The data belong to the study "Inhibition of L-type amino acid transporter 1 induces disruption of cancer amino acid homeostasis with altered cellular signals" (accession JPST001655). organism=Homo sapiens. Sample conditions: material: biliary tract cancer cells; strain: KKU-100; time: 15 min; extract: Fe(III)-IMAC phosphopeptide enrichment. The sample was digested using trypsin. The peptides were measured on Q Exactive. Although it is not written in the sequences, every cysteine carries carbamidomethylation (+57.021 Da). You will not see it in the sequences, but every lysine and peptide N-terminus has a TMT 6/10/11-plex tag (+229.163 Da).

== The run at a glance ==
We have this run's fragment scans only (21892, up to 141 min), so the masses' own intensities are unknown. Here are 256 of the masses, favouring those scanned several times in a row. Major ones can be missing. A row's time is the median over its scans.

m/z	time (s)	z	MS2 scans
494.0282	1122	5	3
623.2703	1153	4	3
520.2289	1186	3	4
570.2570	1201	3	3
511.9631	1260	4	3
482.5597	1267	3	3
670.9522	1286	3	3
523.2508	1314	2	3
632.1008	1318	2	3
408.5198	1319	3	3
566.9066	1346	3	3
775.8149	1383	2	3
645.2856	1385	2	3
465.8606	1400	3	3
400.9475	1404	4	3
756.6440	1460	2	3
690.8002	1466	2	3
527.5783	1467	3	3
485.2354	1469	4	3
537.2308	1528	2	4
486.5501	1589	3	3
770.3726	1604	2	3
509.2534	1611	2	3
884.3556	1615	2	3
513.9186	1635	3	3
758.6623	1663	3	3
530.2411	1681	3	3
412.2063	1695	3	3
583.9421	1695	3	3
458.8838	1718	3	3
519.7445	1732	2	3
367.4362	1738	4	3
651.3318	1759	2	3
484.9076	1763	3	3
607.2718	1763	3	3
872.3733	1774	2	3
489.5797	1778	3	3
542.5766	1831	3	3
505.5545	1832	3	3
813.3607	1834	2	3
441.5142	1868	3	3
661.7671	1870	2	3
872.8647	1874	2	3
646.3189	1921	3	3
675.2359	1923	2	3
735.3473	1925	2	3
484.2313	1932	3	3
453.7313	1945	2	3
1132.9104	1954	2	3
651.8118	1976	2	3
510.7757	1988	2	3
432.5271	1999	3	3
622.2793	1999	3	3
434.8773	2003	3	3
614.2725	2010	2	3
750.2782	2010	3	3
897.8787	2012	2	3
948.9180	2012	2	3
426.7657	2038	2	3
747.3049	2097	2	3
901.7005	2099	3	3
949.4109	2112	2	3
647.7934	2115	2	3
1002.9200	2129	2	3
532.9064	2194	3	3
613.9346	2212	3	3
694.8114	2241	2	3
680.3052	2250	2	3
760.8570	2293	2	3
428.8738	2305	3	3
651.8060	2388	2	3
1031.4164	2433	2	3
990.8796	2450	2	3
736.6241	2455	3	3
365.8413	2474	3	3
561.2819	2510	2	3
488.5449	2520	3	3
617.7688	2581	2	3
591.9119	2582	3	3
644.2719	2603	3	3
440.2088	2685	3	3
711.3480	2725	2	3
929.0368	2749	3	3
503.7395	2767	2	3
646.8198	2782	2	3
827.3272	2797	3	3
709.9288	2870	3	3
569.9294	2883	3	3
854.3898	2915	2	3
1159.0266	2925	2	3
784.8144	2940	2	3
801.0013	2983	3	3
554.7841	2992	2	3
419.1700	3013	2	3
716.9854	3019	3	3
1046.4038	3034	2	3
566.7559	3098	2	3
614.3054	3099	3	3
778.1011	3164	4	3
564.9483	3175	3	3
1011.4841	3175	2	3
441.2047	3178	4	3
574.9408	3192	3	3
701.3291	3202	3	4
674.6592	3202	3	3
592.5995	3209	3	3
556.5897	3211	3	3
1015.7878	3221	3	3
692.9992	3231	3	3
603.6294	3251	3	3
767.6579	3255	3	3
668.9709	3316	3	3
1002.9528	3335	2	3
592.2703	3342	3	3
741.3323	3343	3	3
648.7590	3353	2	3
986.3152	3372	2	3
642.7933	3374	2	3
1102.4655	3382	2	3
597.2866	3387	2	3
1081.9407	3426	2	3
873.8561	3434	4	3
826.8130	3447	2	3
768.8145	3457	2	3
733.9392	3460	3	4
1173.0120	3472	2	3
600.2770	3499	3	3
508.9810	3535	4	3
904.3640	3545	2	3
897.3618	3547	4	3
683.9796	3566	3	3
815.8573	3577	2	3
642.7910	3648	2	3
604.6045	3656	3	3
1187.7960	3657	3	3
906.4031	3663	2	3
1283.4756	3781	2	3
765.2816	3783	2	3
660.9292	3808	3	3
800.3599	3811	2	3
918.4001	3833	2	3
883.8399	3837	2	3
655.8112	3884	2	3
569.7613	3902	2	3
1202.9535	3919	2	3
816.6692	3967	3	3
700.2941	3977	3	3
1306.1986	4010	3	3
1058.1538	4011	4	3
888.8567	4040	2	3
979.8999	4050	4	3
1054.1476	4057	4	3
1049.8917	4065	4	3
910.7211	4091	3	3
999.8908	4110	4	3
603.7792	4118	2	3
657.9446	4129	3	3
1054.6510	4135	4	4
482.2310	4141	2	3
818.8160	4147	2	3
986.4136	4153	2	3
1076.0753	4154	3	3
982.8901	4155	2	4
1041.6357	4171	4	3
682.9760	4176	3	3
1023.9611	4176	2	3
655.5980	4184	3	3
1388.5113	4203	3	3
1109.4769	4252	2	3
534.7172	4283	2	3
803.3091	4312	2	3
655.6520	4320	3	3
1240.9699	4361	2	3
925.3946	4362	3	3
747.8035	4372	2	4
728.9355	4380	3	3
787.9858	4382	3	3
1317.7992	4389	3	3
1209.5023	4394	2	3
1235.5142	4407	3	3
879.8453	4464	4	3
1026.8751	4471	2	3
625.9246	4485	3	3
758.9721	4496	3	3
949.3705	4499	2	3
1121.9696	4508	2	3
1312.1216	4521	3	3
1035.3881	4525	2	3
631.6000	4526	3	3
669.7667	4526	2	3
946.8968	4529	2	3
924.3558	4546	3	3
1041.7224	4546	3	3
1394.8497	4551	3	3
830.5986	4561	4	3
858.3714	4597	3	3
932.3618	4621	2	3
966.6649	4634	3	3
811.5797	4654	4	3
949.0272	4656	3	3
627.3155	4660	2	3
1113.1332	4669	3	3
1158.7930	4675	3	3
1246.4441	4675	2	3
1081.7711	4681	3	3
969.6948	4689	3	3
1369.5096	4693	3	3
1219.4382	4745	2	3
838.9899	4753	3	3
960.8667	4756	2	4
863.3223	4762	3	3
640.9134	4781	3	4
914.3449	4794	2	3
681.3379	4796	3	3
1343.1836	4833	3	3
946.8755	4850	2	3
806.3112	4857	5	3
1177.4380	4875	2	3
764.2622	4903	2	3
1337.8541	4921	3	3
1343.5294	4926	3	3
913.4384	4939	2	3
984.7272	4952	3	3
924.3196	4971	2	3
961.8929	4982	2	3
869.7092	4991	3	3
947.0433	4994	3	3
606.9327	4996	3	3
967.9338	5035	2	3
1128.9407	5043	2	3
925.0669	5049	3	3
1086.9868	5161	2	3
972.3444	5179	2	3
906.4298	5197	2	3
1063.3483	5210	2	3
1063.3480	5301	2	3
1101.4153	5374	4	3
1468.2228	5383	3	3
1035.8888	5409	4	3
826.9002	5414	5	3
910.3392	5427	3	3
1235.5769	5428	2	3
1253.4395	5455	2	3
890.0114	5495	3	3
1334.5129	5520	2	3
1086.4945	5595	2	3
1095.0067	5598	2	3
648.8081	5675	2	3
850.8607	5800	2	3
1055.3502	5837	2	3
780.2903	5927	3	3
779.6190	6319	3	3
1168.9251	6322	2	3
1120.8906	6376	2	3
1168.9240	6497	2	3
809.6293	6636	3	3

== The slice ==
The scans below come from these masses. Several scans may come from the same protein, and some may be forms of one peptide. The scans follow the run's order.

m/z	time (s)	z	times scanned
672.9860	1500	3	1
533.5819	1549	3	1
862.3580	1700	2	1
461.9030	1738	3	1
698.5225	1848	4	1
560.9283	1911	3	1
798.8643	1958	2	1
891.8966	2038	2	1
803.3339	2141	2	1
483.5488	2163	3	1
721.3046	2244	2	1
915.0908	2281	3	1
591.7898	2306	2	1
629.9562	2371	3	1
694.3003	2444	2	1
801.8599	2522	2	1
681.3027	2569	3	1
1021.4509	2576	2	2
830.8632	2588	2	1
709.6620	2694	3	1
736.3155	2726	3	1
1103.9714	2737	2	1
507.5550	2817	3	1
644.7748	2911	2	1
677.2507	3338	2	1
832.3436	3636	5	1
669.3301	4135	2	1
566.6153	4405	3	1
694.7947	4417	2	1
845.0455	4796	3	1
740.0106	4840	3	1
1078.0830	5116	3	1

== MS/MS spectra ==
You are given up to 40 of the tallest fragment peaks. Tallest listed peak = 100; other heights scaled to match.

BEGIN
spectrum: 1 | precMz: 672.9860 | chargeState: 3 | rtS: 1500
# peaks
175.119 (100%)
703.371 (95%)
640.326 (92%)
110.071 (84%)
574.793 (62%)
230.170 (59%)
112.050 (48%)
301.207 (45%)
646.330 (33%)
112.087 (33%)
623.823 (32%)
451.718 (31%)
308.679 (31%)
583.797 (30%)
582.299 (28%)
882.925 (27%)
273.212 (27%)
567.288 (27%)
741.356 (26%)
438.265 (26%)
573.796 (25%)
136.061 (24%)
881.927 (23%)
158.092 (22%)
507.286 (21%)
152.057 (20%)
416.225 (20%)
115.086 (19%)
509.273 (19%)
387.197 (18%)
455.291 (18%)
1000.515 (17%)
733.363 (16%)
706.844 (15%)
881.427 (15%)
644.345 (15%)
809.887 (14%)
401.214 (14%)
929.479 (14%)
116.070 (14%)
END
Putative peptide: AHS[+79.9663]HEEASRPAATSTR (almost certain)
Source protein: Signal-induced proliferation-associated protein 1 (SIPA1, Q96FS4)
Ions assigned:
* 110.071 = immonium H
* 112.087 = immonium R-NH3
* 158.092 = y1-NH3
* 175.119 = y1
* 230.170 = tag ion
* 273.212 = a1
* 301.207 = b1
* 387.197 = b5-H3PO4 2+
* 438.265 = b2
* 451.718 = b6-H3PO4 2+
* 507.286 = b3-H3PO4
* 509.273 = y10 2+
* 573.796 = y11 2+
* 640.326 = precursor-H3PO4 3+
* 644.345 = b4-H3PO4
* 703.371 = y7
* 706.844 = y13 2+
* 741.356 = y14-H3PO4 2+
* 809.887 = y15-H3PO4 2+
* 929.479 = y9-NH3
* 1000.515 = y10-NH3

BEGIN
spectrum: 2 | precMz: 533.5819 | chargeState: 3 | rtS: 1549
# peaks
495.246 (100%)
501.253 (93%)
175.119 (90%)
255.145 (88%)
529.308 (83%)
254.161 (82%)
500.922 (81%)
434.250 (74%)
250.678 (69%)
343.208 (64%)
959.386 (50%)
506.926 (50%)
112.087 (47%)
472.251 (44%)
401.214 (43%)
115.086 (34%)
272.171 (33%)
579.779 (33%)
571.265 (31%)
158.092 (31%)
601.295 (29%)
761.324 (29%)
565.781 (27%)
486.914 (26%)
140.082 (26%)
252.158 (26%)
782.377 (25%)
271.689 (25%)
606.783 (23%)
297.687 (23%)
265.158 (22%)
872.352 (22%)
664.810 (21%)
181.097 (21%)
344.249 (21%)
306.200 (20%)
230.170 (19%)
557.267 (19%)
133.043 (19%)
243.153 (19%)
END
Putative peptide: RRS[+79.9663]ECEEAPR (almost certain)
Source protein: Lysine-specific demethylase 2B (KDM2B, Q8NHM5)
Ions assigned:
* 112.087 = immonium R-NH3
* 133.043 = immonium C(cam)
* 158.092 = y1-NH3
* 175.119 = y1
* 230.170 = tag ion
* 254.161 = y2-H2O
* 255.145 = y2-NH3
* 271.689 = b2 2+
* 272.171 = y2
* 306.200 = b3-H3PO4 2+
* 343.208 = y3
* 472.251 = y4
* 500.922 = precursor-H3PO4 3+
* 501.253 = precursor-H3PO4 3+ isotope
* 579.779 = b7-H3PO4 2+
* 601.295 = y5
* 761.324 = y6
* 872.352 = y7-H2O
* 959.386 = y8-H3PO4

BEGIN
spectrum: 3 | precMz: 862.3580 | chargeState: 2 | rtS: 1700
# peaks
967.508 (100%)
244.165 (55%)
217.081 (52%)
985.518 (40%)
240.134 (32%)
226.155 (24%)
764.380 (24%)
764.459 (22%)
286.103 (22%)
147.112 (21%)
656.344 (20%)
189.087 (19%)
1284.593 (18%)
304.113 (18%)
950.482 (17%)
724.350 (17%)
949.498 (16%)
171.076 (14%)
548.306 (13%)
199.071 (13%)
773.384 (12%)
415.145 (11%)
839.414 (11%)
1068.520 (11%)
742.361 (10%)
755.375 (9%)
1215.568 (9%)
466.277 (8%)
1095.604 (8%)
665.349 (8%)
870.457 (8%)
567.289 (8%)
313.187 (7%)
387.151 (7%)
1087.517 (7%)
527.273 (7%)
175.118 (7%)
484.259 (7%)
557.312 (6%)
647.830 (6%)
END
Putative peptide: unassigned

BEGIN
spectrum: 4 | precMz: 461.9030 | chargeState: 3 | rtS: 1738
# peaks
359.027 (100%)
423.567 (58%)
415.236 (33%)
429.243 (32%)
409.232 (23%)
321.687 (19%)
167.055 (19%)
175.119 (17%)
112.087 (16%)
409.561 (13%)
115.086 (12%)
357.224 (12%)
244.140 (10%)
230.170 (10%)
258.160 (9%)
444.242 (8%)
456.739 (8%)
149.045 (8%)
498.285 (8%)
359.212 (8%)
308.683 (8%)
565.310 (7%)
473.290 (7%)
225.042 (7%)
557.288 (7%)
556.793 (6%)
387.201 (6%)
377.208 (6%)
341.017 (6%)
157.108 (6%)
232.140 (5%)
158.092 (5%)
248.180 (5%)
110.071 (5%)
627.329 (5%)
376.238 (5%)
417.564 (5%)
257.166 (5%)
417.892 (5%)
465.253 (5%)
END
Putative peptide: EREERLS[+79.9663]R (almost certain)
Source protein: Putative RNA-binding protein Luc7-like 1 (LUC7L, Q9NQ29)
Ions assigned:
* 112.087 = immonium R-NH3
* 157.108 = y1-H2O
* 158.092 = y1-NH3
* 175.119 = y1
* 230.170 = tag ion
* 244.140 = y2-H3PO4
* 257.166 = y4-H3PO4 2+
* 258.160 = b2 2+
* 321.687 = y5-H3PO4 2+
* 357.224 = y3-H3PO4
* 359.212 = b1
* 387.201 = b4 2+
* 429.243 = precursor-H3PO4 3+
* 456.739 = b5-NH3 2+
* 465.253 = b5 2+
* 498.285 = b2-NH3
* 627.329 = b3-NH3

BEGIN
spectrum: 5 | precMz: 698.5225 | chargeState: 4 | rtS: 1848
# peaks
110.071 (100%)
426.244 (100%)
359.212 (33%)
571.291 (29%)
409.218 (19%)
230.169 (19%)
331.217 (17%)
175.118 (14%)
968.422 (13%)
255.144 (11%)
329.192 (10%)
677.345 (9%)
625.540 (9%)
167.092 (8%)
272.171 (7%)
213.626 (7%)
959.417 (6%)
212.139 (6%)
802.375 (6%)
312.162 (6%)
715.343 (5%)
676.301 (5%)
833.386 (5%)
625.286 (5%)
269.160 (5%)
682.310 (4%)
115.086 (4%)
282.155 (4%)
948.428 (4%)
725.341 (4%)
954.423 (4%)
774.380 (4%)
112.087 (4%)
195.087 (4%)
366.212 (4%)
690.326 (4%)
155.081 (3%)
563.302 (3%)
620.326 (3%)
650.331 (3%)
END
Putative peptide: EPDSGSHS[+79.9663]RQSST[+79.9663]DSS[+79.9663]GGHPGPR (less likely) or EPDSGSHS[+79.9663]RQSST[+79.9663]DS[+79.9663]SGGHPGPR (less likely) or EPDSGSHSRQS[+79.9663]ST[+79.9663]DSS[+79.9663]GGHPGPR (less likely) or EPDSGSHSRQS[+79.9663]S[+79.9663]TDS[+79.9663]SGGHPGPR (less likely)
Too few site-determining ions to place the modification firmly.
Source protein: WW domain-containing transcription regulator protein 1 (WWTR1, Q9GZV5), if the peptide is right
Ions assigned (best match):
* 110.071 = immonium H
* 112.087 = immonium R-NH3
* 155.081 = int. PG
* 167.092 = int. GH-CO
* 175.118 = y1
* 195.087 = int. GH
* 213.626 = y4 2+
* 230.169 = tag ion
* 255.144 = y2-NH3
* 272.171 = y2
* 282.155 = y5 2+
* 312.162 = y3-NH3
* 329.192 = y3
* 331.217 = a1
* 359.212 = b1
* 409.218 = y4-NH3
* 426.244 = y4
* 563.302 = y5
* 571.291 = b3
* 620.326 = y6
* 677.345 = y7
* 690.326 = b11-H3PO4 2+
* 715.343 = b5
* 774.380 = a6
* 802.375 = b6
* 948.428 = y10-H3PO4

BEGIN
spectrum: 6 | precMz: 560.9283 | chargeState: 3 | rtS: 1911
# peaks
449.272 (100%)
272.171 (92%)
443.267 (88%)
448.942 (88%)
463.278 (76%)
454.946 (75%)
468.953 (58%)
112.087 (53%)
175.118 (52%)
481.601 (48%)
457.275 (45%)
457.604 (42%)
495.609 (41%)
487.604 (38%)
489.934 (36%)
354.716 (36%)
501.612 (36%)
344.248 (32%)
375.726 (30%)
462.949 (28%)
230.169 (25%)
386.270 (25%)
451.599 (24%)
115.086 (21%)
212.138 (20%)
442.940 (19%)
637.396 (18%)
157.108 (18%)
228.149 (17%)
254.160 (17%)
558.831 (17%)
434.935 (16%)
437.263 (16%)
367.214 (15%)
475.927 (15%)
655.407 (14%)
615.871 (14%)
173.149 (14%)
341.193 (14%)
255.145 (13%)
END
Putative peptide: PQS[+79.9663]MGENAREPR (less likely)
Ions assigned:
* 112.087 = immonium R-NH3
* 157.108 = y1-H2O
* 175.118 = y1
* 230.169 = tag ion
* 254.160 = y2-H2O
* 255.145 = y2-NH3
* 272.171 = y2
* 437.263 = b2-H2O

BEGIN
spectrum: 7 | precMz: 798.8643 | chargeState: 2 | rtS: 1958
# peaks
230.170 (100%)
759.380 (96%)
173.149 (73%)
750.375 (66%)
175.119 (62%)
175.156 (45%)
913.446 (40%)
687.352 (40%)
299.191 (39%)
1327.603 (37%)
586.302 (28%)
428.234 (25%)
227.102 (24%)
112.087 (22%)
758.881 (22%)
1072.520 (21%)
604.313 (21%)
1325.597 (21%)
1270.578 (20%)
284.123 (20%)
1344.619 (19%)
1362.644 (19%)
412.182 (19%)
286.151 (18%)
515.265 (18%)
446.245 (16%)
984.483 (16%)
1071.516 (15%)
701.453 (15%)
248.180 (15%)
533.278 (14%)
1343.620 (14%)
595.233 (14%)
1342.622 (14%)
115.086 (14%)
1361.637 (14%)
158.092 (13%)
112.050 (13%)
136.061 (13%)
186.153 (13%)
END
Putative peptide: S[+79.9663]ESAPEGQAQQR (highly likely)
Source protein: Y-box-binding protein 1 (YBX1, P67809)
Ions assigned:
* 112.087 = immonium R-NH3
* 158.092 = y1-NH3
* 175.119 = y1
* 230.170 = tag ion
* 284.123 = int. PEG
* 286.151 = y2-NH3
* 412.182 = int. PEGQ
* 428.234 = b2-H3PO4
* 515.265 = b3-H3PO4
* 586.302 = b4-H3PO4
* 595.233 = b3-H2O
* 687.352 = y6
* 913.446 = y8
* 984.483 = y9
* 1071.516 = y10

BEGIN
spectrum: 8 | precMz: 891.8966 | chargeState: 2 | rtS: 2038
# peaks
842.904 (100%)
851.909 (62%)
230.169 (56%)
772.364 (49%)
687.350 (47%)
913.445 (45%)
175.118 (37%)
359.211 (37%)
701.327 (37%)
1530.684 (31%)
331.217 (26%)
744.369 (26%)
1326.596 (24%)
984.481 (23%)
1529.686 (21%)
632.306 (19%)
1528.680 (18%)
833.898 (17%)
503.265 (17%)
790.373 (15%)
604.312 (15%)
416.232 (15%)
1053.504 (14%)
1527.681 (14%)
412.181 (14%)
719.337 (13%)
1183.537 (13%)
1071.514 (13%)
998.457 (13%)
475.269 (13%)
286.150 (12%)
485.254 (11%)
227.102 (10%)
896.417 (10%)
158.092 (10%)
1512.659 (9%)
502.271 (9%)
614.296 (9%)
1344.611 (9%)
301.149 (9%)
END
Compared with scan 7, this peptide measures about 186.06 Da heavier. The peaks in common include that scan's y1, y6, y8 and y9.
Putative peptide: EGSES[+79.9663]APEGQAQQR (almost certain)
Source protein: Y-box-binding protein 1 (YBX1, P67809)
Ions assigned:
* 158.092 = y1-NH3
* 175.118 = y1
* 227.102 = int. PE
* 230.169 = tag ion
* 286.150 = y2-NH3
* 331.217 = a1
* 359.211 = b1
* 412.181 = int. PEGQ
* 416.232 = b2
* 475.269 = a3
* 485.254 = b3-H2O
* 502.271 = y4
* 503.265 = b3
* 604.312 = a4
* 614.296 = b4-H2O
* 632.306 = b4
* 687.350 = y6
* 701.327 = b5-H3PO4
* 772.364 = b6-H3PO4
* 842.904 = precursor-H3PO4 2+
* 896.417 = y8-NH3
* 913.445 = y8
* 984.481 = y9
* 998.457 = b8-H3PO4
* 1053.504 = y10-H3PO4
* 1183.537 = b10-H3PO4
* 1326.596 = y13-H3PO4

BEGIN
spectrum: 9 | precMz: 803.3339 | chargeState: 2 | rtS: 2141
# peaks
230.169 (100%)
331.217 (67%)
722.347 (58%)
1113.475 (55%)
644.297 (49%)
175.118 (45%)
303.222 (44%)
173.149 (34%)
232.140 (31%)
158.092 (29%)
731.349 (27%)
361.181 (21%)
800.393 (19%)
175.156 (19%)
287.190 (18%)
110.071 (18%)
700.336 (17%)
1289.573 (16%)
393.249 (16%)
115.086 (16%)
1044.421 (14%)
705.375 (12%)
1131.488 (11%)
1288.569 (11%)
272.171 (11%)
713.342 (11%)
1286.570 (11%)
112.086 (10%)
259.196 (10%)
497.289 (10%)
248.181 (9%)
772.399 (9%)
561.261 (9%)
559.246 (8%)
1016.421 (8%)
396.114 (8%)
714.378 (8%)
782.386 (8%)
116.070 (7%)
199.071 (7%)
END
Putative peptide: TPS[+79.9663]TSDM[+15.9949]AEEGR (about even) or TPSTS[+79.9663]DM[+15.9949]AEEGR (less likely) or TPST[+79.9663]SDM[+15.9949]AEEGR (less likely)
Too few site-determining ions to place the modification firmly.
Source protein: Nck-associated protein 5-like (NCKAP5L, Q9HCH0)
Ions assigned (best match):
* 112.086 = immonium R-NH3
* 158.092 = y1-NH3
* 175.118 = y1
* 230.169 = tag ion
* 232.140 = y2
* 303.222 = a1
* 331.217 = b1
* 361.181 = y3
* 497.289 = b3-H3PO4
* 561.261 = y5
* 644.297 = y6-CH4SO
* 800.393 = b6-H3PO4

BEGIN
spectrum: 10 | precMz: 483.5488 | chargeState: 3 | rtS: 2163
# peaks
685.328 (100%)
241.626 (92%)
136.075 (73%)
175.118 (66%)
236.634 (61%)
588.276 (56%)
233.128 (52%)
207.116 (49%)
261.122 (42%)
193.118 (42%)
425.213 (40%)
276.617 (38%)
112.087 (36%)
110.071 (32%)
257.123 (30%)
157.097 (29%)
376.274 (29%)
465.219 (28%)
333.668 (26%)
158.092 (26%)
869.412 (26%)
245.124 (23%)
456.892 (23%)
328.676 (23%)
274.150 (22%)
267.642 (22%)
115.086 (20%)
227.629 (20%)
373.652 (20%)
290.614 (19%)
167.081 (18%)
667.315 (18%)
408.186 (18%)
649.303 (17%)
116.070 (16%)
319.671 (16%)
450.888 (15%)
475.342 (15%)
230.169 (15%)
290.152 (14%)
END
Putative peptide: GSGSGQS[+79.9663]PSYGR (about even) or GSGS[+79.9663]GQSPSYGR (less likely) or GS[+79.9663]GSGQSPSYGR (less likely) or GSGSGQSPSY[+79.9663]GR (less likely)
Too few site-determining ions to place the modification firmly.
Source protein: Hornerin (HRNR, Q86YZ3), a common contaminant
Ions assigned (best match):
* 112.087 = immonium R-NH3
* 136.075 = immonium Y
* 158.092 = y1-NH3
* 175.118 = y1
* 230.169 = tag ion
* 241.626 = y4 2+
* 290.152 = y5 2+
* 373.652 = y6 2+
* 450.888 = precursor-H3PO4 3+

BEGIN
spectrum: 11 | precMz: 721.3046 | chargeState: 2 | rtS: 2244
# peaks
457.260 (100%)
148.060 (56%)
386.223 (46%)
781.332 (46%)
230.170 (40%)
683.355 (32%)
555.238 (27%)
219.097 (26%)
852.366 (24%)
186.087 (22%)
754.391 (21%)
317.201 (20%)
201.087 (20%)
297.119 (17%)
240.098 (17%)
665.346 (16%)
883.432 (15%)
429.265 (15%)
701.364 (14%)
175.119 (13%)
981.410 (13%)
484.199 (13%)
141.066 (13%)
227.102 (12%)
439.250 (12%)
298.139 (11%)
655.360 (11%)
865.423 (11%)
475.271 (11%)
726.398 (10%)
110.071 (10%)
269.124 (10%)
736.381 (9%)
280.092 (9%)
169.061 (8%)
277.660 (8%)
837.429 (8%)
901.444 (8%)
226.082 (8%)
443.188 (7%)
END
Putative peptide: SS[+79.9663]APEAEQGGAE (almost certain)
Source protein: Y-box-binding protein 1 (YBX1, P67809)
Ions assigned:
* 148.060 = y1
* 186.087 = int. QG
* 201.087 = y2-H2O
* 219.097 = y2
* 227.102 = int. PE
* 230.170 = tag ion
* 298.139 = int. APE
* 317.201 = b1
* 386.223 = b2-H3PO4
* 443.188 = y5-H2O
* 457.260 = b3-H3PO4
* 484.199 = b2
* 555.238 = b3
* 683.355 = b5-H3PO4
* 754.391 = b6-H3PO4
* 781.332 = b5
* 852.366 = b6
* 883.432 = b7-H3PO4
* 981.410 = b7

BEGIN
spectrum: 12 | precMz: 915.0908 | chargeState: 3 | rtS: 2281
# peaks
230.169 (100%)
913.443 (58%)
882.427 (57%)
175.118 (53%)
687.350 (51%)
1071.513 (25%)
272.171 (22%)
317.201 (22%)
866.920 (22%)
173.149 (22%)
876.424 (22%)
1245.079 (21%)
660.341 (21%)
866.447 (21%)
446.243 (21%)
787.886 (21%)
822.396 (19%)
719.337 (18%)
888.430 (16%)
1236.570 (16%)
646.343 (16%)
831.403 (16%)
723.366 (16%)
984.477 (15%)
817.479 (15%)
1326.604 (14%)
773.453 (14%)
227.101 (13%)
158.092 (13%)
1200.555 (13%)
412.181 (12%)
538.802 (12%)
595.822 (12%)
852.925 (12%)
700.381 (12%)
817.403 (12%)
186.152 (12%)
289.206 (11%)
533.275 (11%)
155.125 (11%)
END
Compared with scan 8, the neutral mass is about 960.47 Da heavier. The peaks in common include that scan's y1, y6, y8 and y9.
Putative peptide: SESGEKNEGS[+79.9663]ESAPEGQAQQR (almost certain)
Source protein: Y-box-binding protein 1 (YBX1, P67809)
Ions assigned:
* 158.092 = y1-NH3
* 175.118 = y1
* 227.101 = int. PE
* 230.169 = tag ion
* 289.206 = a1
* 317.201 = b1
* 412.181 = int. PEGQ
* 446.243 = b2
* 533.275 = b3
* 538.802 = b6 2+
* 595.822 = b7 2+
* 660.341 = b8 2+
* 687.350 = y6
* 719.337 = b5
* 723.366 = b10-H3PO4 2+
* 787.886 = b11-H3PO4 2+
* 831.403 = b12-H3PO4 2+
* 866.920 = b13-H3PO4 2+
* 882.427 = precursor-H3PO4 3+
* 913.443 = y8
* 984.477 = y9
* 1071.513 = y10
* 1200.555 = y11
* 1326.604 = y13-H3PO4

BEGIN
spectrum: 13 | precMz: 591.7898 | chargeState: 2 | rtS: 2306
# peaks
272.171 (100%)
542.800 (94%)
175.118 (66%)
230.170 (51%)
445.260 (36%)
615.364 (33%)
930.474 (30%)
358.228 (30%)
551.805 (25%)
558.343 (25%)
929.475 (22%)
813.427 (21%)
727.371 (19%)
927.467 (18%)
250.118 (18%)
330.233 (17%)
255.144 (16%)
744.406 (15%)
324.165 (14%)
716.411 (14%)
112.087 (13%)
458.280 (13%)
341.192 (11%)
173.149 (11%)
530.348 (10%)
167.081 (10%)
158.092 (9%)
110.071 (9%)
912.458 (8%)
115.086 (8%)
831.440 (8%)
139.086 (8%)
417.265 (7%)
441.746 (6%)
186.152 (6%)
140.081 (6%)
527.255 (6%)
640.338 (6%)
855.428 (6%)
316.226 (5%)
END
Putative peptide: QSLGES[+79.9663]PR (almost certain)
Source protein: Actin-binding LIM protein 1 (ABLIM1, O14639)
Ions assigned:
* 112.087 = immonium R-NH3
* 158.092 = y1-NH3
* 175.118 = y1
* 230.170 = tag ion
* 255.144 = y2-NH3
* 272.171 = y2
* 330.233 = a1
* 341.192 = y3-H3PO4
* 358.228 = b1
* 417.265 = a2
* 445.260 = b2
* 527.255 = y5-H3PO4
* 530.348 = a3
* 542.800 = precursor-H3PO4 2+
* 558.343 = b3
* 615.364 = b4
* 640.338 = y6-H3PO4
* 716.411 = a5
* 744.406 = b5
* 813.427 = b6-H3PO4

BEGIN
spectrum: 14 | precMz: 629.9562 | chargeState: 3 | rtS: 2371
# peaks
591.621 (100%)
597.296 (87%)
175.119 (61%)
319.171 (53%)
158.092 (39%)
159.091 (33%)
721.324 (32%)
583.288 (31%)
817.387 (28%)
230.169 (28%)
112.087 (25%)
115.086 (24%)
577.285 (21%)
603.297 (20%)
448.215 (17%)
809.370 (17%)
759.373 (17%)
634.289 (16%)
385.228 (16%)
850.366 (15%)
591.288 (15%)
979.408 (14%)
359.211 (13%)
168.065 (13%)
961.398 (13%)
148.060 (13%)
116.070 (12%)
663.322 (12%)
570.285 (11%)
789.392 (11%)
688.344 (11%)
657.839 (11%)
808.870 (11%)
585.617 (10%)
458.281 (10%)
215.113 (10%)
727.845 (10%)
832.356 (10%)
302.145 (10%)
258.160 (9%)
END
Putative peptide: ERAS[+79.9663]REESWESGR (almost certain)
Source protein: Putative RNA-binding protein Luc7-like 1 (LUC7L, Q9NQ29)
Ions assigned:
* 112.087 = immonium R-NH3
* 158.092 = y1-NH3
* 159.091 = immonium W
* 175.119 = y1
* 215.113 = y2-NH3
* 230.169 = tag ion
* 258.160 = b2 2+
* 302.145 = y3-NH3
* 319.171 = y3
* 359.211 = b1
* 448.215 = y4
* 597.296 = precursor-H3PO4 3+
* 634.289 = y5
* 721.324 = y6
* 832.356 = y7-H2O
* 850.366 = y7
* 961.398 = y8-H2O
* 979.408 = y8

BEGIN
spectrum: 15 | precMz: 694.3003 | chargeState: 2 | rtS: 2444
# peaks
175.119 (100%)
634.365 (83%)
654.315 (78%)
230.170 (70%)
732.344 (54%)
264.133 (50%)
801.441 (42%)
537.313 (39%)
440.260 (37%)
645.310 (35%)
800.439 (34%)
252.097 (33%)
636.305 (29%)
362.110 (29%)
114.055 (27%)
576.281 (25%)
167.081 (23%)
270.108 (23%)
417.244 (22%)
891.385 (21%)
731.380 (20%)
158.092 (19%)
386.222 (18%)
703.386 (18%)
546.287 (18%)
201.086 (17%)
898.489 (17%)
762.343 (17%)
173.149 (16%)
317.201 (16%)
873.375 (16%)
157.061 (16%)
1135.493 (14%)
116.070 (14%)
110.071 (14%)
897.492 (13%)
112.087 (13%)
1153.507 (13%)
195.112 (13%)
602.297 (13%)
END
Putative peptide: SS[+79.9663]GDGEELER (highly likely)
Source protein: UDP-sugar transporter protein SLC35A5 (SLC35A5, Q9BS91)
Ions assigned:
* 112.087 = immonium R-NH3
* 158.092 = y1-NH3
* 175.119 = y1
* 230.170 = tag ion
* 317.201 = b1
* 386.222 = b2-H3PO4
* 417.244 = y3
* 546.287 = y4
* 645.310 = precursor-H3PO4 2+
* 732.344 = y6
* 873.375 = b7-H3PO4

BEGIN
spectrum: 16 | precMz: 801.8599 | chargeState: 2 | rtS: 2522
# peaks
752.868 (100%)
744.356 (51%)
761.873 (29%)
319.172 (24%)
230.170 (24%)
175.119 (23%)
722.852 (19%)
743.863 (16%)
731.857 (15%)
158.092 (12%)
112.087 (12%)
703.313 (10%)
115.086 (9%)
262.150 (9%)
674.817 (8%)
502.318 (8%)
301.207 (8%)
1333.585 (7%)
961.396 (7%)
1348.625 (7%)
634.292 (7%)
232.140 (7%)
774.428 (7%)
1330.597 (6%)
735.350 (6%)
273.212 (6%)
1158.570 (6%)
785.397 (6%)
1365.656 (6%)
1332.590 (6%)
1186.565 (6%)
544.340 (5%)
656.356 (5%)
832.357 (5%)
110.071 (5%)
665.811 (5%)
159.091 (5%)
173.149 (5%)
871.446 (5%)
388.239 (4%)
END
Compared with scan 14, the neutral mass is about 285.14 Da lighter. Shared peaks include scan 14's y1, y3 and y5.
Putative peptide: ASREES[+79.9663]WESGR (almost certain)
Source protein: Putative RNA-binding protein Luc7-like 1 (LUC7L, Q9NQ29)
Ions assigned:
* 112.087 = immonium R-NH3
* 158.092 = y1-NH3
* 159.091 = immonium W
* 175.119 = y1
* 230.170 = tag ion
* 232.140 = y2
* 273.212 = a1
* 301.207 = b1
* 319.172 = y3
* 388.239 = b2
* 544.340 = b3
* 634.292 = y5
* 656.356 = b4-NH3
* 665.811 = b10-H3PO4 2+
* 703.313 = y6-H3PO4
* 752.868 = precursor-H3PO4 2+
* 785.397 = b5-NH3
* 832.357 = y7-H3PO4
* 871.446 = b6-H3PO4
* 961.396 = y8-H3PO4
* 1186.565 = b8-H3PO4

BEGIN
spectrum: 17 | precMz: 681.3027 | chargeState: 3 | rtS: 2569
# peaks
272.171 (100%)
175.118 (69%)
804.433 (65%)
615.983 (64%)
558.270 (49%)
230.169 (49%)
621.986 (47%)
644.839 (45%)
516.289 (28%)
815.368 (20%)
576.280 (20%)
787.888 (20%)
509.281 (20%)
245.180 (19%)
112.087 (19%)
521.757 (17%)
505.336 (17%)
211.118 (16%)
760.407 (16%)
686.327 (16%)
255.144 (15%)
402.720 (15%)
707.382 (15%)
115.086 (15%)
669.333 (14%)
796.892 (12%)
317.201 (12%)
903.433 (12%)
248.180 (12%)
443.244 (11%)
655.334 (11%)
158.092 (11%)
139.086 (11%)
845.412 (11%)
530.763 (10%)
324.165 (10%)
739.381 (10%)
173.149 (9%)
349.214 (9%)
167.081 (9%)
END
Putative peptide: SGS[+79.9663]DAGEARPPTPAS[+79.9663]PR (highly likely) or S[+79.9663]GSDAGEARPPTPAS[+79.9663]PR (less likely)
Too few site-determining ions to place the modification firmly.
Source protein: Signal-induced proliferation-associated protein 1 (SIPA1, Q96FS4)
Ions assigned (best match):
* 112.087 = immonium R-NH3
* 158.092 = y1-NH3
* 175.118 = y1
* 230.169 = tag ion
* 255.144 = y2-NH3
* 272.171 = y2
* 317.201 = b1
* 402.720 = y8-H3PO4 2+
* 443.244 = b3-H3PO4
* 509.281 = y5-H3PO4
* 516.289 = y10-H3PO4 2+
* 521.757 = b9-H3PO4 2+
* 558.270 = b4-H3PO4
* 644.839 = y13-H3PO4 2+
* 669.333 = b12-H3PO4 2+
* 686.327 = b6-H3PO4
* 707.382 = y7-H3PO4
* 804.433 = y8-H3PO4
* 815.368 = b7-H3PO4

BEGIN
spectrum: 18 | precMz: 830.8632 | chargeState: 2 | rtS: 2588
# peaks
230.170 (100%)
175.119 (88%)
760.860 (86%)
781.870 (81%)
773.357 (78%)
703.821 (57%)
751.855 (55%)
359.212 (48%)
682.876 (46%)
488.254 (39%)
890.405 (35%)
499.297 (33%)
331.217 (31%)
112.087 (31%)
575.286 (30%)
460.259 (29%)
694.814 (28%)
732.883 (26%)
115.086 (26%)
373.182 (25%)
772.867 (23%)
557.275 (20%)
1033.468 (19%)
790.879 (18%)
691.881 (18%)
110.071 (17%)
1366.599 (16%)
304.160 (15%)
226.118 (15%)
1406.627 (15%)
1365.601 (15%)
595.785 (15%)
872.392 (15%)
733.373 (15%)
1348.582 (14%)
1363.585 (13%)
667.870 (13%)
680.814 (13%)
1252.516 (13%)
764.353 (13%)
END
Putative peptide: EESWESGRS[+79.9663]ER (highly likely)
Source protein: Putative RNA-binding protein Luc7-like 1 (LUC7L, Q9NQ29)
Ions assigned:
* 112.087 = immonium R-NH3
* 175.119 = y1
* 230.170 = tag ion
* 304.160 = y2
* 331.217 = a1
* 359.212 = b1
* 373.182 = y3-H3PO4
* 460.259 = a2
* 488.254 = b2
* 557.275 = b3-H2O
* 575.286 = b3
* 595.785 = b8 2+
* 694.814 = b10-H3PO4 2+
* 781.870 = precursor-H3PO4 2+
* 872.392 = b5-H2O
* 890.405 = b5

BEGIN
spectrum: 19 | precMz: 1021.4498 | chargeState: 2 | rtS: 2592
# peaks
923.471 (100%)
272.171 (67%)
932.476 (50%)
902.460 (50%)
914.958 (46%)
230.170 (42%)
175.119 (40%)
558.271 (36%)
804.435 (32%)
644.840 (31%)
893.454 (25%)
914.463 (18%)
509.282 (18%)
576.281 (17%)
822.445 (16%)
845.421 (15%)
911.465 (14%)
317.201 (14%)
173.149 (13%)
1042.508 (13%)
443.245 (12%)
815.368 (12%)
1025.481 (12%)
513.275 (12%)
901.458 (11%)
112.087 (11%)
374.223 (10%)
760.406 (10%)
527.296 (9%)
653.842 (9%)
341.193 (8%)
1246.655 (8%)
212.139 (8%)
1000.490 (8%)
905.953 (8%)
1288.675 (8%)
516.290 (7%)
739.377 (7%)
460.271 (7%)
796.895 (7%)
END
Same neutral mass as scan 17, in a different charge state and at about the same time. Shared peaks include that scan's b1, y1 and y2.
Putative peptide: SGS[+79.9663]DAGEARPPTPAS[+79.9663]PR (highly likely) or SGS[+79.9663]DAGEARPPT[+79.9663]PASPR (less likely)
Too few site-determining ions to place the modification firmly.
Source protein: Signal-induced proliferation-associated protein 1 (SIPA1, Q96FS4)
Ions assigned (best match):
* 112.087 = immonium R-NH3
* 175.119 = y1
* 230.170 = tag ion
* 272.171 = y2
* 317.201 = b1
* 341.193 = y3-H3PO4
* 374.223 = b2
* 443.245 = b3-H3PO4
* 509.282 = y5-H3PO4
* 516.290 = y10-H3PO4 2+
* 558.271 = b4-H3PO4
* 644.840 = y13-H3PO4 2+
* 804.435 = y8-H3PO4
* 815.368 = b7-H3PO4
* 1042.508 = b9-H3PO4
* 1288.675 = y13-H3PO4

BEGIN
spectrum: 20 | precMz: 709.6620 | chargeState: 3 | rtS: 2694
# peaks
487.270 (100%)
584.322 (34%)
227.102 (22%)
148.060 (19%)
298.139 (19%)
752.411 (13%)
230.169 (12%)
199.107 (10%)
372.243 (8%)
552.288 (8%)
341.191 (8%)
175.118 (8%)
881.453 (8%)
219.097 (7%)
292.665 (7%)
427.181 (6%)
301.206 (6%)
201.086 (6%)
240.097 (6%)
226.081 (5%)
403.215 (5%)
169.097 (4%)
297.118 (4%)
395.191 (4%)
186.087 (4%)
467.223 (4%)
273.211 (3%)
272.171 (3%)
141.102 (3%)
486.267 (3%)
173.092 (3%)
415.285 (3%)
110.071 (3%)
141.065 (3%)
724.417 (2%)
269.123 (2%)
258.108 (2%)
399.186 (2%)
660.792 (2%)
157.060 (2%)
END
Putative peptide: AADPPAENSSAPEAEQGGAE (highly likely)
Source protein: Y-box-binding protein 1 (YBX1, P67809)
Ions assigned:
* 141.102 = int. PA-CO
* 148.060 = y1
* 169.097 = int. PA
* 186.087 = int. QG
* 199.107 = int. PE-CO
* 201.086 = y2-H2O
* 219.097 = y2
* 227.102 = int. PE
* 230.169 = tag ion
* 258.108 = y3-H2O
* 273.211 = a1
* 298.139 = int. PAE
* 301.206 = b1
* 372.243 = b2
* 395.191 = int. PPAE
* 427.181 = int. PEAE
* 487.270 = b3
* 584.322 = b4
* 724.417 = a6
* 752.411 = b6
* 881.453 = b7

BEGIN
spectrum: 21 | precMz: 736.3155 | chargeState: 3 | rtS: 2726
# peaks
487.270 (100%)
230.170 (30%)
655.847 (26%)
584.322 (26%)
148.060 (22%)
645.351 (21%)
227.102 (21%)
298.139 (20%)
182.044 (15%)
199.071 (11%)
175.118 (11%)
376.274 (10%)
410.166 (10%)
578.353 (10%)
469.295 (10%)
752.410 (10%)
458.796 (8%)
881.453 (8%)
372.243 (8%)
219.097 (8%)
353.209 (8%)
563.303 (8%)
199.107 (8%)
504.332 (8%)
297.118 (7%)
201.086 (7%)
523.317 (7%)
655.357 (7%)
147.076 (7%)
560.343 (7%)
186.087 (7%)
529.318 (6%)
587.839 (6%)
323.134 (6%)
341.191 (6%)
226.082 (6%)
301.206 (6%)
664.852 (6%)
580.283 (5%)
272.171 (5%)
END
Relative to scan 20, the neutral mass is about 79.96 Da heavier. Shared peaks include that scan's b1, b2, b3, b4, b6, b7, y1 and y2.
Putative peptide: AADPPAENS[+79.9663]SAPEAEQGGAE (about even) or AADPPAENSS[+79.9663]APEAEQGGAE (about even)
Too few site-determining ions to place the modification firmly.
Source protein: Y-box-binding protein 1 (YBX1, P67809)
Ions assigned (best match):
* 148.060 = y1
* 186.087 = int. GGA
* 201.086 = y2-H2O
* 219.097 = y2
* 230.170 = tag ion
* 298.139 = int. PAE
* 301.206 = b1
* 372.243 = b2
* 487.270 = b3
* 584.322 = b4
* 752.410 = b6
* 881.453 = b7

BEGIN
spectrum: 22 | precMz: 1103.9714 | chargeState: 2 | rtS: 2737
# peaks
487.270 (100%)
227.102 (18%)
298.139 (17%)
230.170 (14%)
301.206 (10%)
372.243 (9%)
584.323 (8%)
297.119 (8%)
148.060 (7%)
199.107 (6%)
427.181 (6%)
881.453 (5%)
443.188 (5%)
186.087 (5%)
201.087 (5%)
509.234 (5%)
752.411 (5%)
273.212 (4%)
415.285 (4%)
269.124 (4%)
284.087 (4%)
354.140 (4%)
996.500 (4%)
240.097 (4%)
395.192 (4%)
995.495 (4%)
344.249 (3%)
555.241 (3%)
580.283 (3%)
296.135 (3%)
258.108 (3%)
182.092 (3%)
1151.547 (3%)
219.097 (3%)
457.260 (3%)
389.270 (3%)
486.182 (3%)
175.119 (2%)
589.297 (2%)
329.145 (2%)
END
Relative to scan 20, this peptide measures about 79.96 Da heavier. The peaks in common include that scan's b1, b2, b3, b4, b6, b7, y1 and y2.
Putative peptide: AADPPAENSS[+79.9663]APEAEQGGAE (about even) or AADPPAENS[+79.9663]SAPEAEQGGAE (about even)
Too few site-determining ions to place the modification firmly.
Source protein: Y-box-binding protein 1 (YBX1, P67809)
Ions assigned (best match):
* 148.060 = y1
* 186.087 = int. QG
* 199.107 = int. PE-CO
* 201.087 = y2-H2O
* 219.097 = y2
* 227.102 = int. PE
* 230.170 = tag ion
* 258.108 = y3-H2O
* 273.212 = a1
* 298.139 = int. PAE
* 301.206 = b1
* 329.145 = int. AEQ
* 344.249 = a2
* 372.243 = b2
* 395.192 = int. PPAE
* 427.181 = int. PEAE
* 443.188 = y5-H2O
* 487.270 = b3
* 509.234 = int. PPAEN
* 555.241 = int. PEAEQ
* 584.323 = b4
* 752.411 = b6
* 881.453 = b7
* 995.495 = b8
* 996.500 = b8 isotope
* 1151.547 = b10-H3PO4

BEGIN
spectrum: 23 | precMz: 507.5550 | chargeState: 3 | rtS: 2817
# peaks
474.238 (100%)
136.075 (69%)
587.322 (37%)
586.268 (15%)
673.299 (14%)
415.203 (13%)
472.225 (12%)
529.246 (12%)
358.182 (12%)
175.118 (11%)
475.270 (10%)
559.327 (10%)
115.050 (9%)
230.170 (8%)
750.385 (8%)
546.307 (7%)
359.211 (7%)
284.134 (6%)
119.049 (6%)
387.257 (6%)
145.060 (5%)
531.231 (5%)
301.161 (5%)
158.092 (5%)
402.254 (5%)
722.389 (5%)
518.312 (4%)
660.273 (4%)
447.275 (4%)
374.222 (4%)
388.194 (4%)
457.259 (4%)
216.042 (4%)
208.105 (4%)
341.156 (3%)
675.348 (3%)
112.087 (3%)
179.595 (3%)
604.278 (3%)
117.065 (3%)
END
Putative peptide: EDIYSGGGGGGS[+79.9663]R (highly likely)
Source protein: Heterogeneous nuclear ribonucleoprotein A0 (HNRNPA0, Q13151)
Ions assigned:
* 112.087 = immonium R-NH3
* 115.050 = int. GG
* 117.065 = int. SG-CO
* 136.075 = immonium Y
* 145.060 = int. SG
* 158.092 = y1-NH3
* 175.118 = y1
* 179.595 = y4-H3PO4 2+
* 208.105 = y5-H3PO4 2+
* 230.170 = tag ion
* 301.161 = y3-H3PO4
* 358.182 = y4-H3PO4
* 359.211 = b1
* 415.203 = y5-H3PO4
* 472.225 = y6-H3PO4
* 474.238 = b2
* 529.246 = y7-H3PO4
* 559.327 = a3
* 586.268 = y8-H3PO4
* 587.322 = b3
* 673.299 = y9-H3PO4
* 722.389 = a4
* 750.385 = b4

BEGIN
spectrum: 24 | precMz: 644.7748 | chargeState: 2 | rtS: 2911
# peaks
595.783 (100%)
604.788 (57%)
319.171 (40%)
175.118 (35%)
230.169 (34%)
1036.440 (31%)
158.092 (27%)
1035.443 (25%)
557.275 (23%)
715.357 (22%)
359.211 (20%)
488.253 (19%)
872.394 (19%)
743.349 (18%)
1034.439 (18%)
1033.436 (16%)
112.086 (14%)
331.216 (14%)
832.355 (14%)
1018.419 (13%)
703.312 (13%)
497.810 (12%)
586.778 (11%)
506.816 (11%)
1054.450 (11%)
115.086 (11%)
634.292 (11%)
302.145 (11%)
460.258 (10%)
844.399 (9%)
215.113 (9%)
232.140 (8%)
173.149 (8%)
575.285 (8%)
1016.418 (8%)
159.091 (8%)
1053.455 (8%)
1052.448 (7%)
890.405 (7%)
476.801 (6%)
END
Against scan 16, this peptide measures about 314.17 Da lighter. Shared peaks include that scan's y1, y2, y3 and y5.
Putative peptide: EES[+79.9663]WESGR (almost certain)
Source protein: Putative RNA-binding protein Luc7-like 1 (LUC7L, Q9NQ29)
Ions assigned:
* 112.086 = immonium R-NH3
* 158.092 = y1-NH3
* 159.091 = immonium W
* 175.118 = y1
* 215.113 = y2-NH3
* 230.169 = tag ion
* 232.140 = y2
* 302.145 = y3-NH3
* 319.171 = y3
* 331.216 = a1
* 359.211 = b1
* 460.258 = a2
* 488.253 = b2
* 557.275 = b3-H3PO4
* 595.783 = precursor-H3PO4 2+
* 634.292 = y5
* 703.312 = y6-H3PO4
* 743.349 = b4-H3PO4
* 832.355 = y7-H3PO4
* 872.394 = b5-H3PO4

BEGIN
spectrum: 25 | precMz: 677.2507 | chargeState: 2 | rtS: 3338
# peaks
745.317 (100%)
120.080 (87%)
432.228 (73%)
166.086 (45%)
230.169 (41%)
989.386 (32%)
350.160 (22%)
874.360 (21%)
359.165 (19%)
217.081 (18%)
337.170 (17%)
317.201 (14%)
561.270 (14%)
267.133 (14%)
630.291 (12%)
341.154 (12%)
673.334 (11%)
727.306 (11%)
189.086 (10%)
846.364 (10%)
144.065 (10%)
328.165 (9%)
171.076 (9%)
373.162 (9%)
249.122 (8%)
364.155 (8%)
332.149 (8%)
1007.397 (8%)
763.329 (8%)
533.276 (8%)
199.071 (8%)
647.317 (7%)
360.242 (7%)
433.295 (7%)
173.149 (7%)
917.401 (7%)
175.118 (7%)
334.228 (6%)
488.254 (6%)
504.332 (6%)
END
Putative peptide: SDES[+79.9663]DEDTF (almost certain)
Source protein: UDP-sugar transporter protein SLC35A5 (SLC35A5, Q9BS91)
Ions assigned:
* 120.080 = immonium F
* 166.086 = y1
* 189.086 = int. DT-CO
* 199.071 = int. DT-H2O
* 217.081 = int. DT
* 230.169 = tag ion
* 249.122 = y2-H2O
* 267.133 = y2
* 317.201 = b1
* 432.228 = b2
* 533.276 = a3
* 561.270 = b3
* 630.291 = b4-H3PO4
* 745.317 = b5-H3PO4
* 874.360 = b6-H3PO4
* 989.386 = b7-H3PO4

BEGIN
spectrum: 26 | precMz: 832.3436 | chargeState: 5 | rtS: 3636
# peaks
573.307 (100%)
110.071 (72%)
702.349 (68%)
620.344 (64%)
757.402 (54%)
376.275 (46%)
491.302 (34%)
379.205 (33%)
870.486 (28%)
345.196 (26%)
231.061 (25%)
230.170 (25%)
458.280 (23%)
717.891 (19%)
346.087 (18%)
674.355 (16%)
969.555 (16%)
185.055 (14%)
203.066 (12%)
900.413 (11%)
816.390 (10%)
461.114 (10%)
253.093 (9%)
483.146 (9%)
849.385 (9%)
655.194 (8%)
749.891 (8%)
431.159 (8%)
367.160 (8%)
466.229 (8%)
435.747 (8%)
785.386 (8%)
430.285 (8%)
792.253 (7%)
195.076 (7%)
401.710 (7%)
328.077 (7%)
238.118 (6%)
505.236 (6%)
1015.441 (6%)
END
Putative peptide: DLDEM[+15.9949]DDDDDDDDVGDHDDDHPGM[+15.9949]EVVLHEDK (highly likely)
Source protein: 116 kDa U5 small nuclear ribonucleoprotein component (EFTUD2, Q15029)
Ions assigned:
* 110.071 = immonium H
* 203.066 = int. DD-CO
* 230.170 = tag ion
* 231.061 = int. DD
* 253.093 = int. DH
* 345.196 = b1
* 346.087 = int. DDD
* 376.275 = y1
* 379.205 = y4 2+
* 430.285 = a2
* 431.159 = int. PGM[+15.9949]E
* 435.747 = y5 2+
* 458.280 = b2
* 461.114 = int. DDDD
* 483.146 = int. DHDD
* 491.302 = y2
* 573.307 = b3
* 620.344 = y3
* 674.355 = a4
* 702.349 = b4
* 717.891 = y11-CH4SO 2+
* 749.891 = y11 2+
* 757.402 = y4
* 785.386 = b5-CH4SO
* 849.385 = b5
* 870.486 = y5
* 900.413 = b6-CH4SO
* 969.555 = y6
* 1015.441 = b7-CH4SO

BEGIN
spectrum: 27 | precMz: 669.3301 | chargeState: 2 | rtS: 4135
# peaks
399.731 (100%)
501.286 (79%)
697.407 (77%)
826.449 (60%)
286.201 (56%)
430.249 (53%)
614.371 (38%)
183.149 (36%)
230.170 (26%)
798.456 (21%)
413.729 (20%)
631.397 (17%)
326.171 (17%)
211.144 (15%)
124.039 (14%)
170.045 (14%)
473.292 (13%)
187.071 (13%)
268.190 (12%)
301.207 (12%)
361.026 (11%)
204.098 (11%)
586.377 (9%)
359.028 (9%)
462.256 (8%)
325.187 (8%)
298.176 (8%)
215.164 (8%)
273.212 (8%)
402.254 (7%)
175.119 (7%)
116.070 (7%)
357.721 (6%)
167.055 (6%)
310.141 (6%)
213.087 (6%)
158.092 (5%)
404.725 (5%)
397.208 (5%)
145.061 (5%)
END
Putative peptide: AEALT[+79.9663]EPLNA (almost certain)
Source protein: CKLF-like MARVEL transmembrane domain-containing protein 6 (CMTM6, Q9NX76)
Ions assigned:
* 183.149 = int. PL-CO
* 187.071 = y2-NH3
* 204.098 = y2
* 211.144 = int. PL
* 230.170 = tag ion
* 273.212 = a1
* 301.207 = b1
* 325.187 = int. PLN
* 397.208 = y4-NH3
* 402.254 = a2
* 430.249 = b2
* 473.292 = a3
* 501.286 = b3
* 586.377 = a4
* 614.371 = b4
* 697.407 = b5-H3PO4
* 826.449 = b6-H3PO4

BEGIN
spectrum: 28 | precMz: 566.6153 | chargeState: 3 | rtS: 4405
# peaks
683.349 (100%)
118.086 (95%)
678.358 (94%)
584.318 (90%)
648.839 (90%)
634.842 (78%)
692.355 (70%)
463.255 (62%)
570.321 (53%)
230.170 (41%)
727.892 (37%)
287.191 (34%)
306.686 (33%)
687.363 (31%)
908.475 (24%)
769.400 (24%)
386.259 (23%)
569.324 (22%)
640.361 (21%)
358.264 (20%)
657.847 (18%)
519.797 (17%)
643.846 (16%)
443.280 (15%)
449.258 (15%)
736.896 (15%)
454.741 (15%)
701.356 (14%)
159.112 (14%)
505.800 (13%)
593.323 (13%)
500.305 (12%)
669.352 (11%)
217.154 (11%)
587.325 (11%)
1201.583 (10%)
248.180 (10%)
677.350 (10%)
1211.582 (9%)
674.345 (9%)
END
Putative peptide: GVGGS[+79.9663]AERLEESVV (almost certain)
Source protein: Leucine-rich repeat and fibronectin type-III domain-containing protein 4 (LRFN4, Q6PJG9)
Ions assigned:
* 118.086 = y1
* 217.154 = y2
* 230.170 = tag ion
* 287.191 = b1
* 358.264 = a2
* 386.259 = b2
* 443.280 = b3
* 463.255 = b8-H3PO4 2+
* 500.305 = b4
* 519.797 = b9-H3PO4 2+
* 569.324 = b5-H3PO4
* 584.318 = b10-H3PO4 2+
* 640.361 = b6-H3PO4
* 648.839 = b11-H3PO4 2+
* 692.355 = b12-H3PO4 2+
* 769.400 = b7-H3PO4

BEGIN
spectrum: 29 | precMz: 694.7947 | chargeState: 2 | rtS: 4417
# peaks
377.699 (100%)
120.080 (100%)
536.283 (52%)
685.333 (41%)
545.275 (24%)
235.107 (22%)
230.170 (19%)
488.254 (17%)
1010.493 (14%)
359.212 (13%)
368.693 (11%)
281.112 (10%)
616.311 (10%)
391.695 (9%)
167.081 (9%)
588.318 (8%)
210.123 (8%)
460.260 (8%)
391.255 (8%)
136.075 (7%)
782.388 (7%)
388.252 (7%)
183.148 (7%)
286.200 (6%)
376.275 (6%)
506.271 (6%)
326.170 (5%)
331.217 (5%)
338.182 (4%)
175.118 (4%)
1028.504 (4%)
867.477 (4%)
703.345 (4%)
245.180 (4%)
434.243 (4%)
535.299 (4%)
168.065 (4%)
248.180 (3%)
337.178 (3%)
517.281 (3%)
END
Putative peptide: EEGAS[+79.9663]PLDFD (almost certain)
Source protein: Vesicle-fusing ATPase (NSF, P46459)
Ions assigned:
* 120.080 = immonium F
* 230.170 = tag ion
* 281.112 = y2
* 326.170 = int. PLD
* 331.217 = a1
* 359.212 = b1
* 460.260 = a2
* 488.254 = b2
* 517.281 = a3
* 545.275 = b3
* 588.318 = a4
* 616.311 = b4
* 685.333 = b5-H3PO4
* 782.388 = b6-H3PO4
* 1010.493 = b8-H3PO4

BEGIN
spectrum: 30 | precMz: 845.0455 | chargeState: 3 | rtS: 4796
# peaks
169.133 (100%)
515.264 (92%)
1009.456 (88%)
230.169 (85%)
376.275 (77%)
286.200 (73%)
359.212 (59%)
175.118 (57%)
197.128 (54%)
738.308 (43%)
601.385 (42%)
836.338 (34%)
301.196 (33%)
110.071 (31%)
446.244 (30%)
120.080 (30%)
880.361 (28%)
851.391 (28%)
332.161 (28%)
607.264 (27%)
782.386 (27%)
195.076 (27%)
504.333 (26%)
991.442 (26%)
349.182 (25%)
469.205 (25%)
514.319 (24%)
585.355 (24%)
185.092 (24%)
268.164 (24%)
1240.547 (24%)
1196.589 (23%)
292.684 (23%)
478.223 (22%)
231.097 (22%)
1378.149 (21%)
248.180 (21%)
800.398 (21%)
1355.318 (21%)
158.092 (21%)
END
Putative peptide: ESS[+79.9663]PTSPVAETEGTIMEESSR (highly likely)
Source protein: E3 ubiquitin-protein ligase UBR2 (UBR2, Q8IWV8)
Ions assigned:
* 158.092 = y1-NH3
* 169.133 = int. PV-CO
* 175.118 = y1
* 185.092 = int. SP
* 197.128 = int. PV
* 230.169 = tag ion
* 231.097 = int. ET
* 268.164 = int. PVA
* 349.182 = y3
* 359.212 = b1
* 446.244 = b2
* 478.223 = y4
* 515.264 = b3-H3PO4
* 607.264 = y5
* 738.308 = y6
* 800.398 = b6-H3PO4
* 851.391 = y7
* 880.361 = b6-H2O
* 991.442 = y9-H2O
* 1009.456 = y9
* 1196.589 = b10-H3PO4

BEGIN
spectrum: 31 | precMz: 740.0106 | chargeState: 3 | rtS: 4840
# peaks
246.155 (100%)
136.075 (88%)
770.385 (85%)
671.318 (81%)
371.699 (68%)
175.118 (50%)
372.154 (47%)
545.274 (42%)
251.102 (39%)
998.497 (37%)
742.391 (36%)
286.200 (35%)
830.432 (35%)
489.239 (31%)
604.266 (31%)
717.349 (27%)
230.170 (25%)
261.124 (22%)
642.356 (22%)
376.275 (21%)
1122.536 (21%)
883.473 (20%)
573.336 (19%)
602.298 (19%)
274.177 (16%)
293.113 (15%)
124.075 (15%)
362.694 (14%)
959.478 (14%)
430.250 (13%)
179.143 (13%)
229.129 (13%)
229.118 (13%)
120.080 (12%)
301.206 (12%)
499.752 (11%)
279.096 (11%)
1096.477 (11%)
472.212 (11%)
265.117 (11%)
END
Putative peptide: AEDGS[+79.9663]VIDYELIDQDAR (almost certain)
Source protein: Annexin A2 (ANXA2, P07355)
Ions assigned:
* 136.075 = immonium Y
* 175.118 = y1
* 229.118 = int. ID
* 229.129 = y2-NH3
* 230.170 = tag ion
* 246.155 = y2
* 251.102 = int. DY-CO
* 265.117 = int. YE-CO
* 279.096 = int. DY
* 293.113 = int. YE
* 301.206 = b1
* 430.250 = b2
* 472.212 = y4-NH3
* 489.239 = y4
* 545.274 = b3
* 602.298 = b4
* 604.266 = y5
* 671.318 = b5-H3PO4
* 717.349 = y6
* 770.385 = b6-H3PO4
* 830.432 = y7
* 883.473 = b7-H3PO4
* 959.478 = y8
* 998.497 = b8-H3PO4
* 1096.477 = b8
* 1122.536 = y9

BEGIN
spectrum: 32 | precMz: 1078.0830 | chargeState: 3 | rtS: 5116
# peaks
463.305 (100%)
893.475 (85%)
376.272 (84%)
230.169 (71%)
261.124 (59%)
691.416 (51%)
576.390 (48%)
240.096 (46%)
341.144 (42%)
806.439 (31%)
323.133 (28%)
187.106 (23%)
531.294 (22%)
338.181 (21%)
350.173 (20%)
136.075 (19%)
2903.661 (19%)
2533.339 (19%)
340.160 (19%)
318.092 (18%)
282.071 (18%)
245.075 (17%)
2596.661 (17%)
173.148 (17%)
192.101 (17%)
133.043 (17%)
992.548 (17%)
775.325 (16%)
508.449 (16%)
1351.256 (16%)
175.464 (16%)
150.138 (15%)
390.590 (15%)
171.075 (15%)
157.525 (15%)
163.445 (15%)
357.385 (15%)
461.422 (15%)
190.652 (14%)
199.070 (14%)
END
Putative peptide: unknown

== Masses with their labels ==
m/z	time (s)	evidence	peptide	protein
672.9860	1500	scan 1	AHS[+79.9663]HEEASRPAATSTR	SIPA1
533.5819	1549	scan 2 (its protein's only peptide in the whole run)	RRS[+79.9663]ECEEAPR	KDM2B (rests on one peptide)
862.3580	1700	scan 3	unknown	-
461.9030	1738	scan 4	EREERLS[+79.9663]R	LUC7L
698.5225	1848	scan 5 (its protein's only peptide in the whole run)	EPDSGSHS[+79.9663]RQSST[+79.9663]DSS[+79.9663]GGHPGPR (only a guess)	WWTR1, if the peptide is right (rests on one peptide)
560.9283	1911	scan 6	PQS[+79.9663]MGENAREPR (only a guess)	-
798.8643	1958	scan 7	S[+79.9663]ESAPEGQAQQR	YBX1
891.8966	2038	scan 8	EGSES[+79.9663]APEGQAQQR	YBX1
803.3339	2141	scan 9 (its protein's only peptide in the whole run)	TPS[+79.9663]TSDM[+15.9949]AEEGR (site uncertain)	NCKAP5L (rests on one peptide)
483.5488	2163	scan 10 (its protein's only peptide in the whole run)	GSGSGQS[+79.9663]PSYGR (site uncertain)	HRNR, a contaminant (rests on one peptide)
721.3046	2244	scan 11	SS[+79.9663]APEAEQGGAE	YBX1
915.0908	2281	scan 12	SESGEKNEGS[+79.9663]ESAPEGQAQQR	YBX1
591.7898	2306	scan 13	QSLGES[+79.9663]PR	ABLIM1
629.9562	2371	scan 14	ERAS[+79.9663]REESWESGR	LUC7L
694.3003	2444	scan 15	SS[+79.9663]GDGEELER	SLC35A5
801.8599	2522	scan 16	ASREES[+79.9663]WESGR	LUC7L
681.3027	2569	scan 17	SGS[+79.9663]DAGEARPPTPAS[+79.9663]PR (site uncertain)	SIPA1
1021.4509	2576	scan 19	SGS[+79.9663]DAGEARPPTPAS[+79.9663]PR (site uncertain)	SIPA1
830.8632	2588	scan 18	EESWESGRS[+79.9663]ER	LUC7L
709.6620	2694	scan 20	AADPPAENSSAPEAEQGGAE	YBX1
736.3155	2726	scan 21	AADPPAENS[+79.9663]SAPEAEQGGAE (site uncertain)	YBX1
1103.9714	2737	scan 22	AADPPAENSS[+79.9663]APEAEQGGAE (site uncertain)	YBX1
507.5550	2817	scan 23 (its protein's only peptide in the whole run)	EDIYSGGGGGGS[+79.9663]R	HNRNPA0 (rests on one peptide)
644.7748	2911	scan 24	EES[+79.9663]WESGR	LUC7L
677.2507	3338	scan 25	SDES[+79.9663]DEDTF	SLC35A5
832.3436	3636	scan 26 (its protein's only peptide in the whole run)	DLDEM[+15.9949]DDDDDDDDVGDHDDDHPGM[+15.9949]EVVLHEDK	EFTUD2 (rests on one peptide)
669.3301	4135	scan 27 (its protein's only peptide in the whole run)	AEALT[+79.9663]EPLNA	CMTM6 (rests on one peptide)
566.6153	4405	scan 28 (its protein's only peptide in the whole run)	GVGGS[+79.9663]AERLEESVV	LRFN4 (rests on one peptide)
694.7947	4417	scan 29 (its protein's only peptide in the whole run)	EEGAS[+79.9663]PLDFD	NSF (rests on one peptide)
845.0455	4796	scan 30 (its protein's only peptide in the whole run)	ESS[+79.9663]PTSPVAETEGTIMEESSR	UBR2 (rests on one peptide)
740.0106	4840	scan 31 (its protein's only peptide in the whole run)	AEDGS[+79.9663]VIDYELIDQDAR	ANXA2 (rests on one peptide)
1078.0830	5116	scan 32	unknown	-

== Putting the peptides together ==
- Scans 1, 17 and 19: 2 peptides of Signal-induced proliferation-associated protein 1 (SIPA1, Q96FS4). These scans cover residues 53-69 and 72-87 of its 1042 residues.
- Scans 4, 14, 16, 18 and 24: 5 peptides of Putative RNA-binding protein Luc7-like 1 (LUC7L, Q9NQ29). These scans cover residues 251-258 and 329-344 of its 371 residues.
- Scans 7, 8, 11, 12, 20, 21 and 22: 5 peptides of Y-box-binding protein 1 (YBX1, P67809). These scans cover residues 165-185 and 305-324 of its 324 residues.
- Scans 15 and 25: 2 peptides of UDP-sugar transporter protein SLC35A5 (SLC35A5, Q9BS91). These scans cover residues 401-410 and 416-424 of its 424 residues.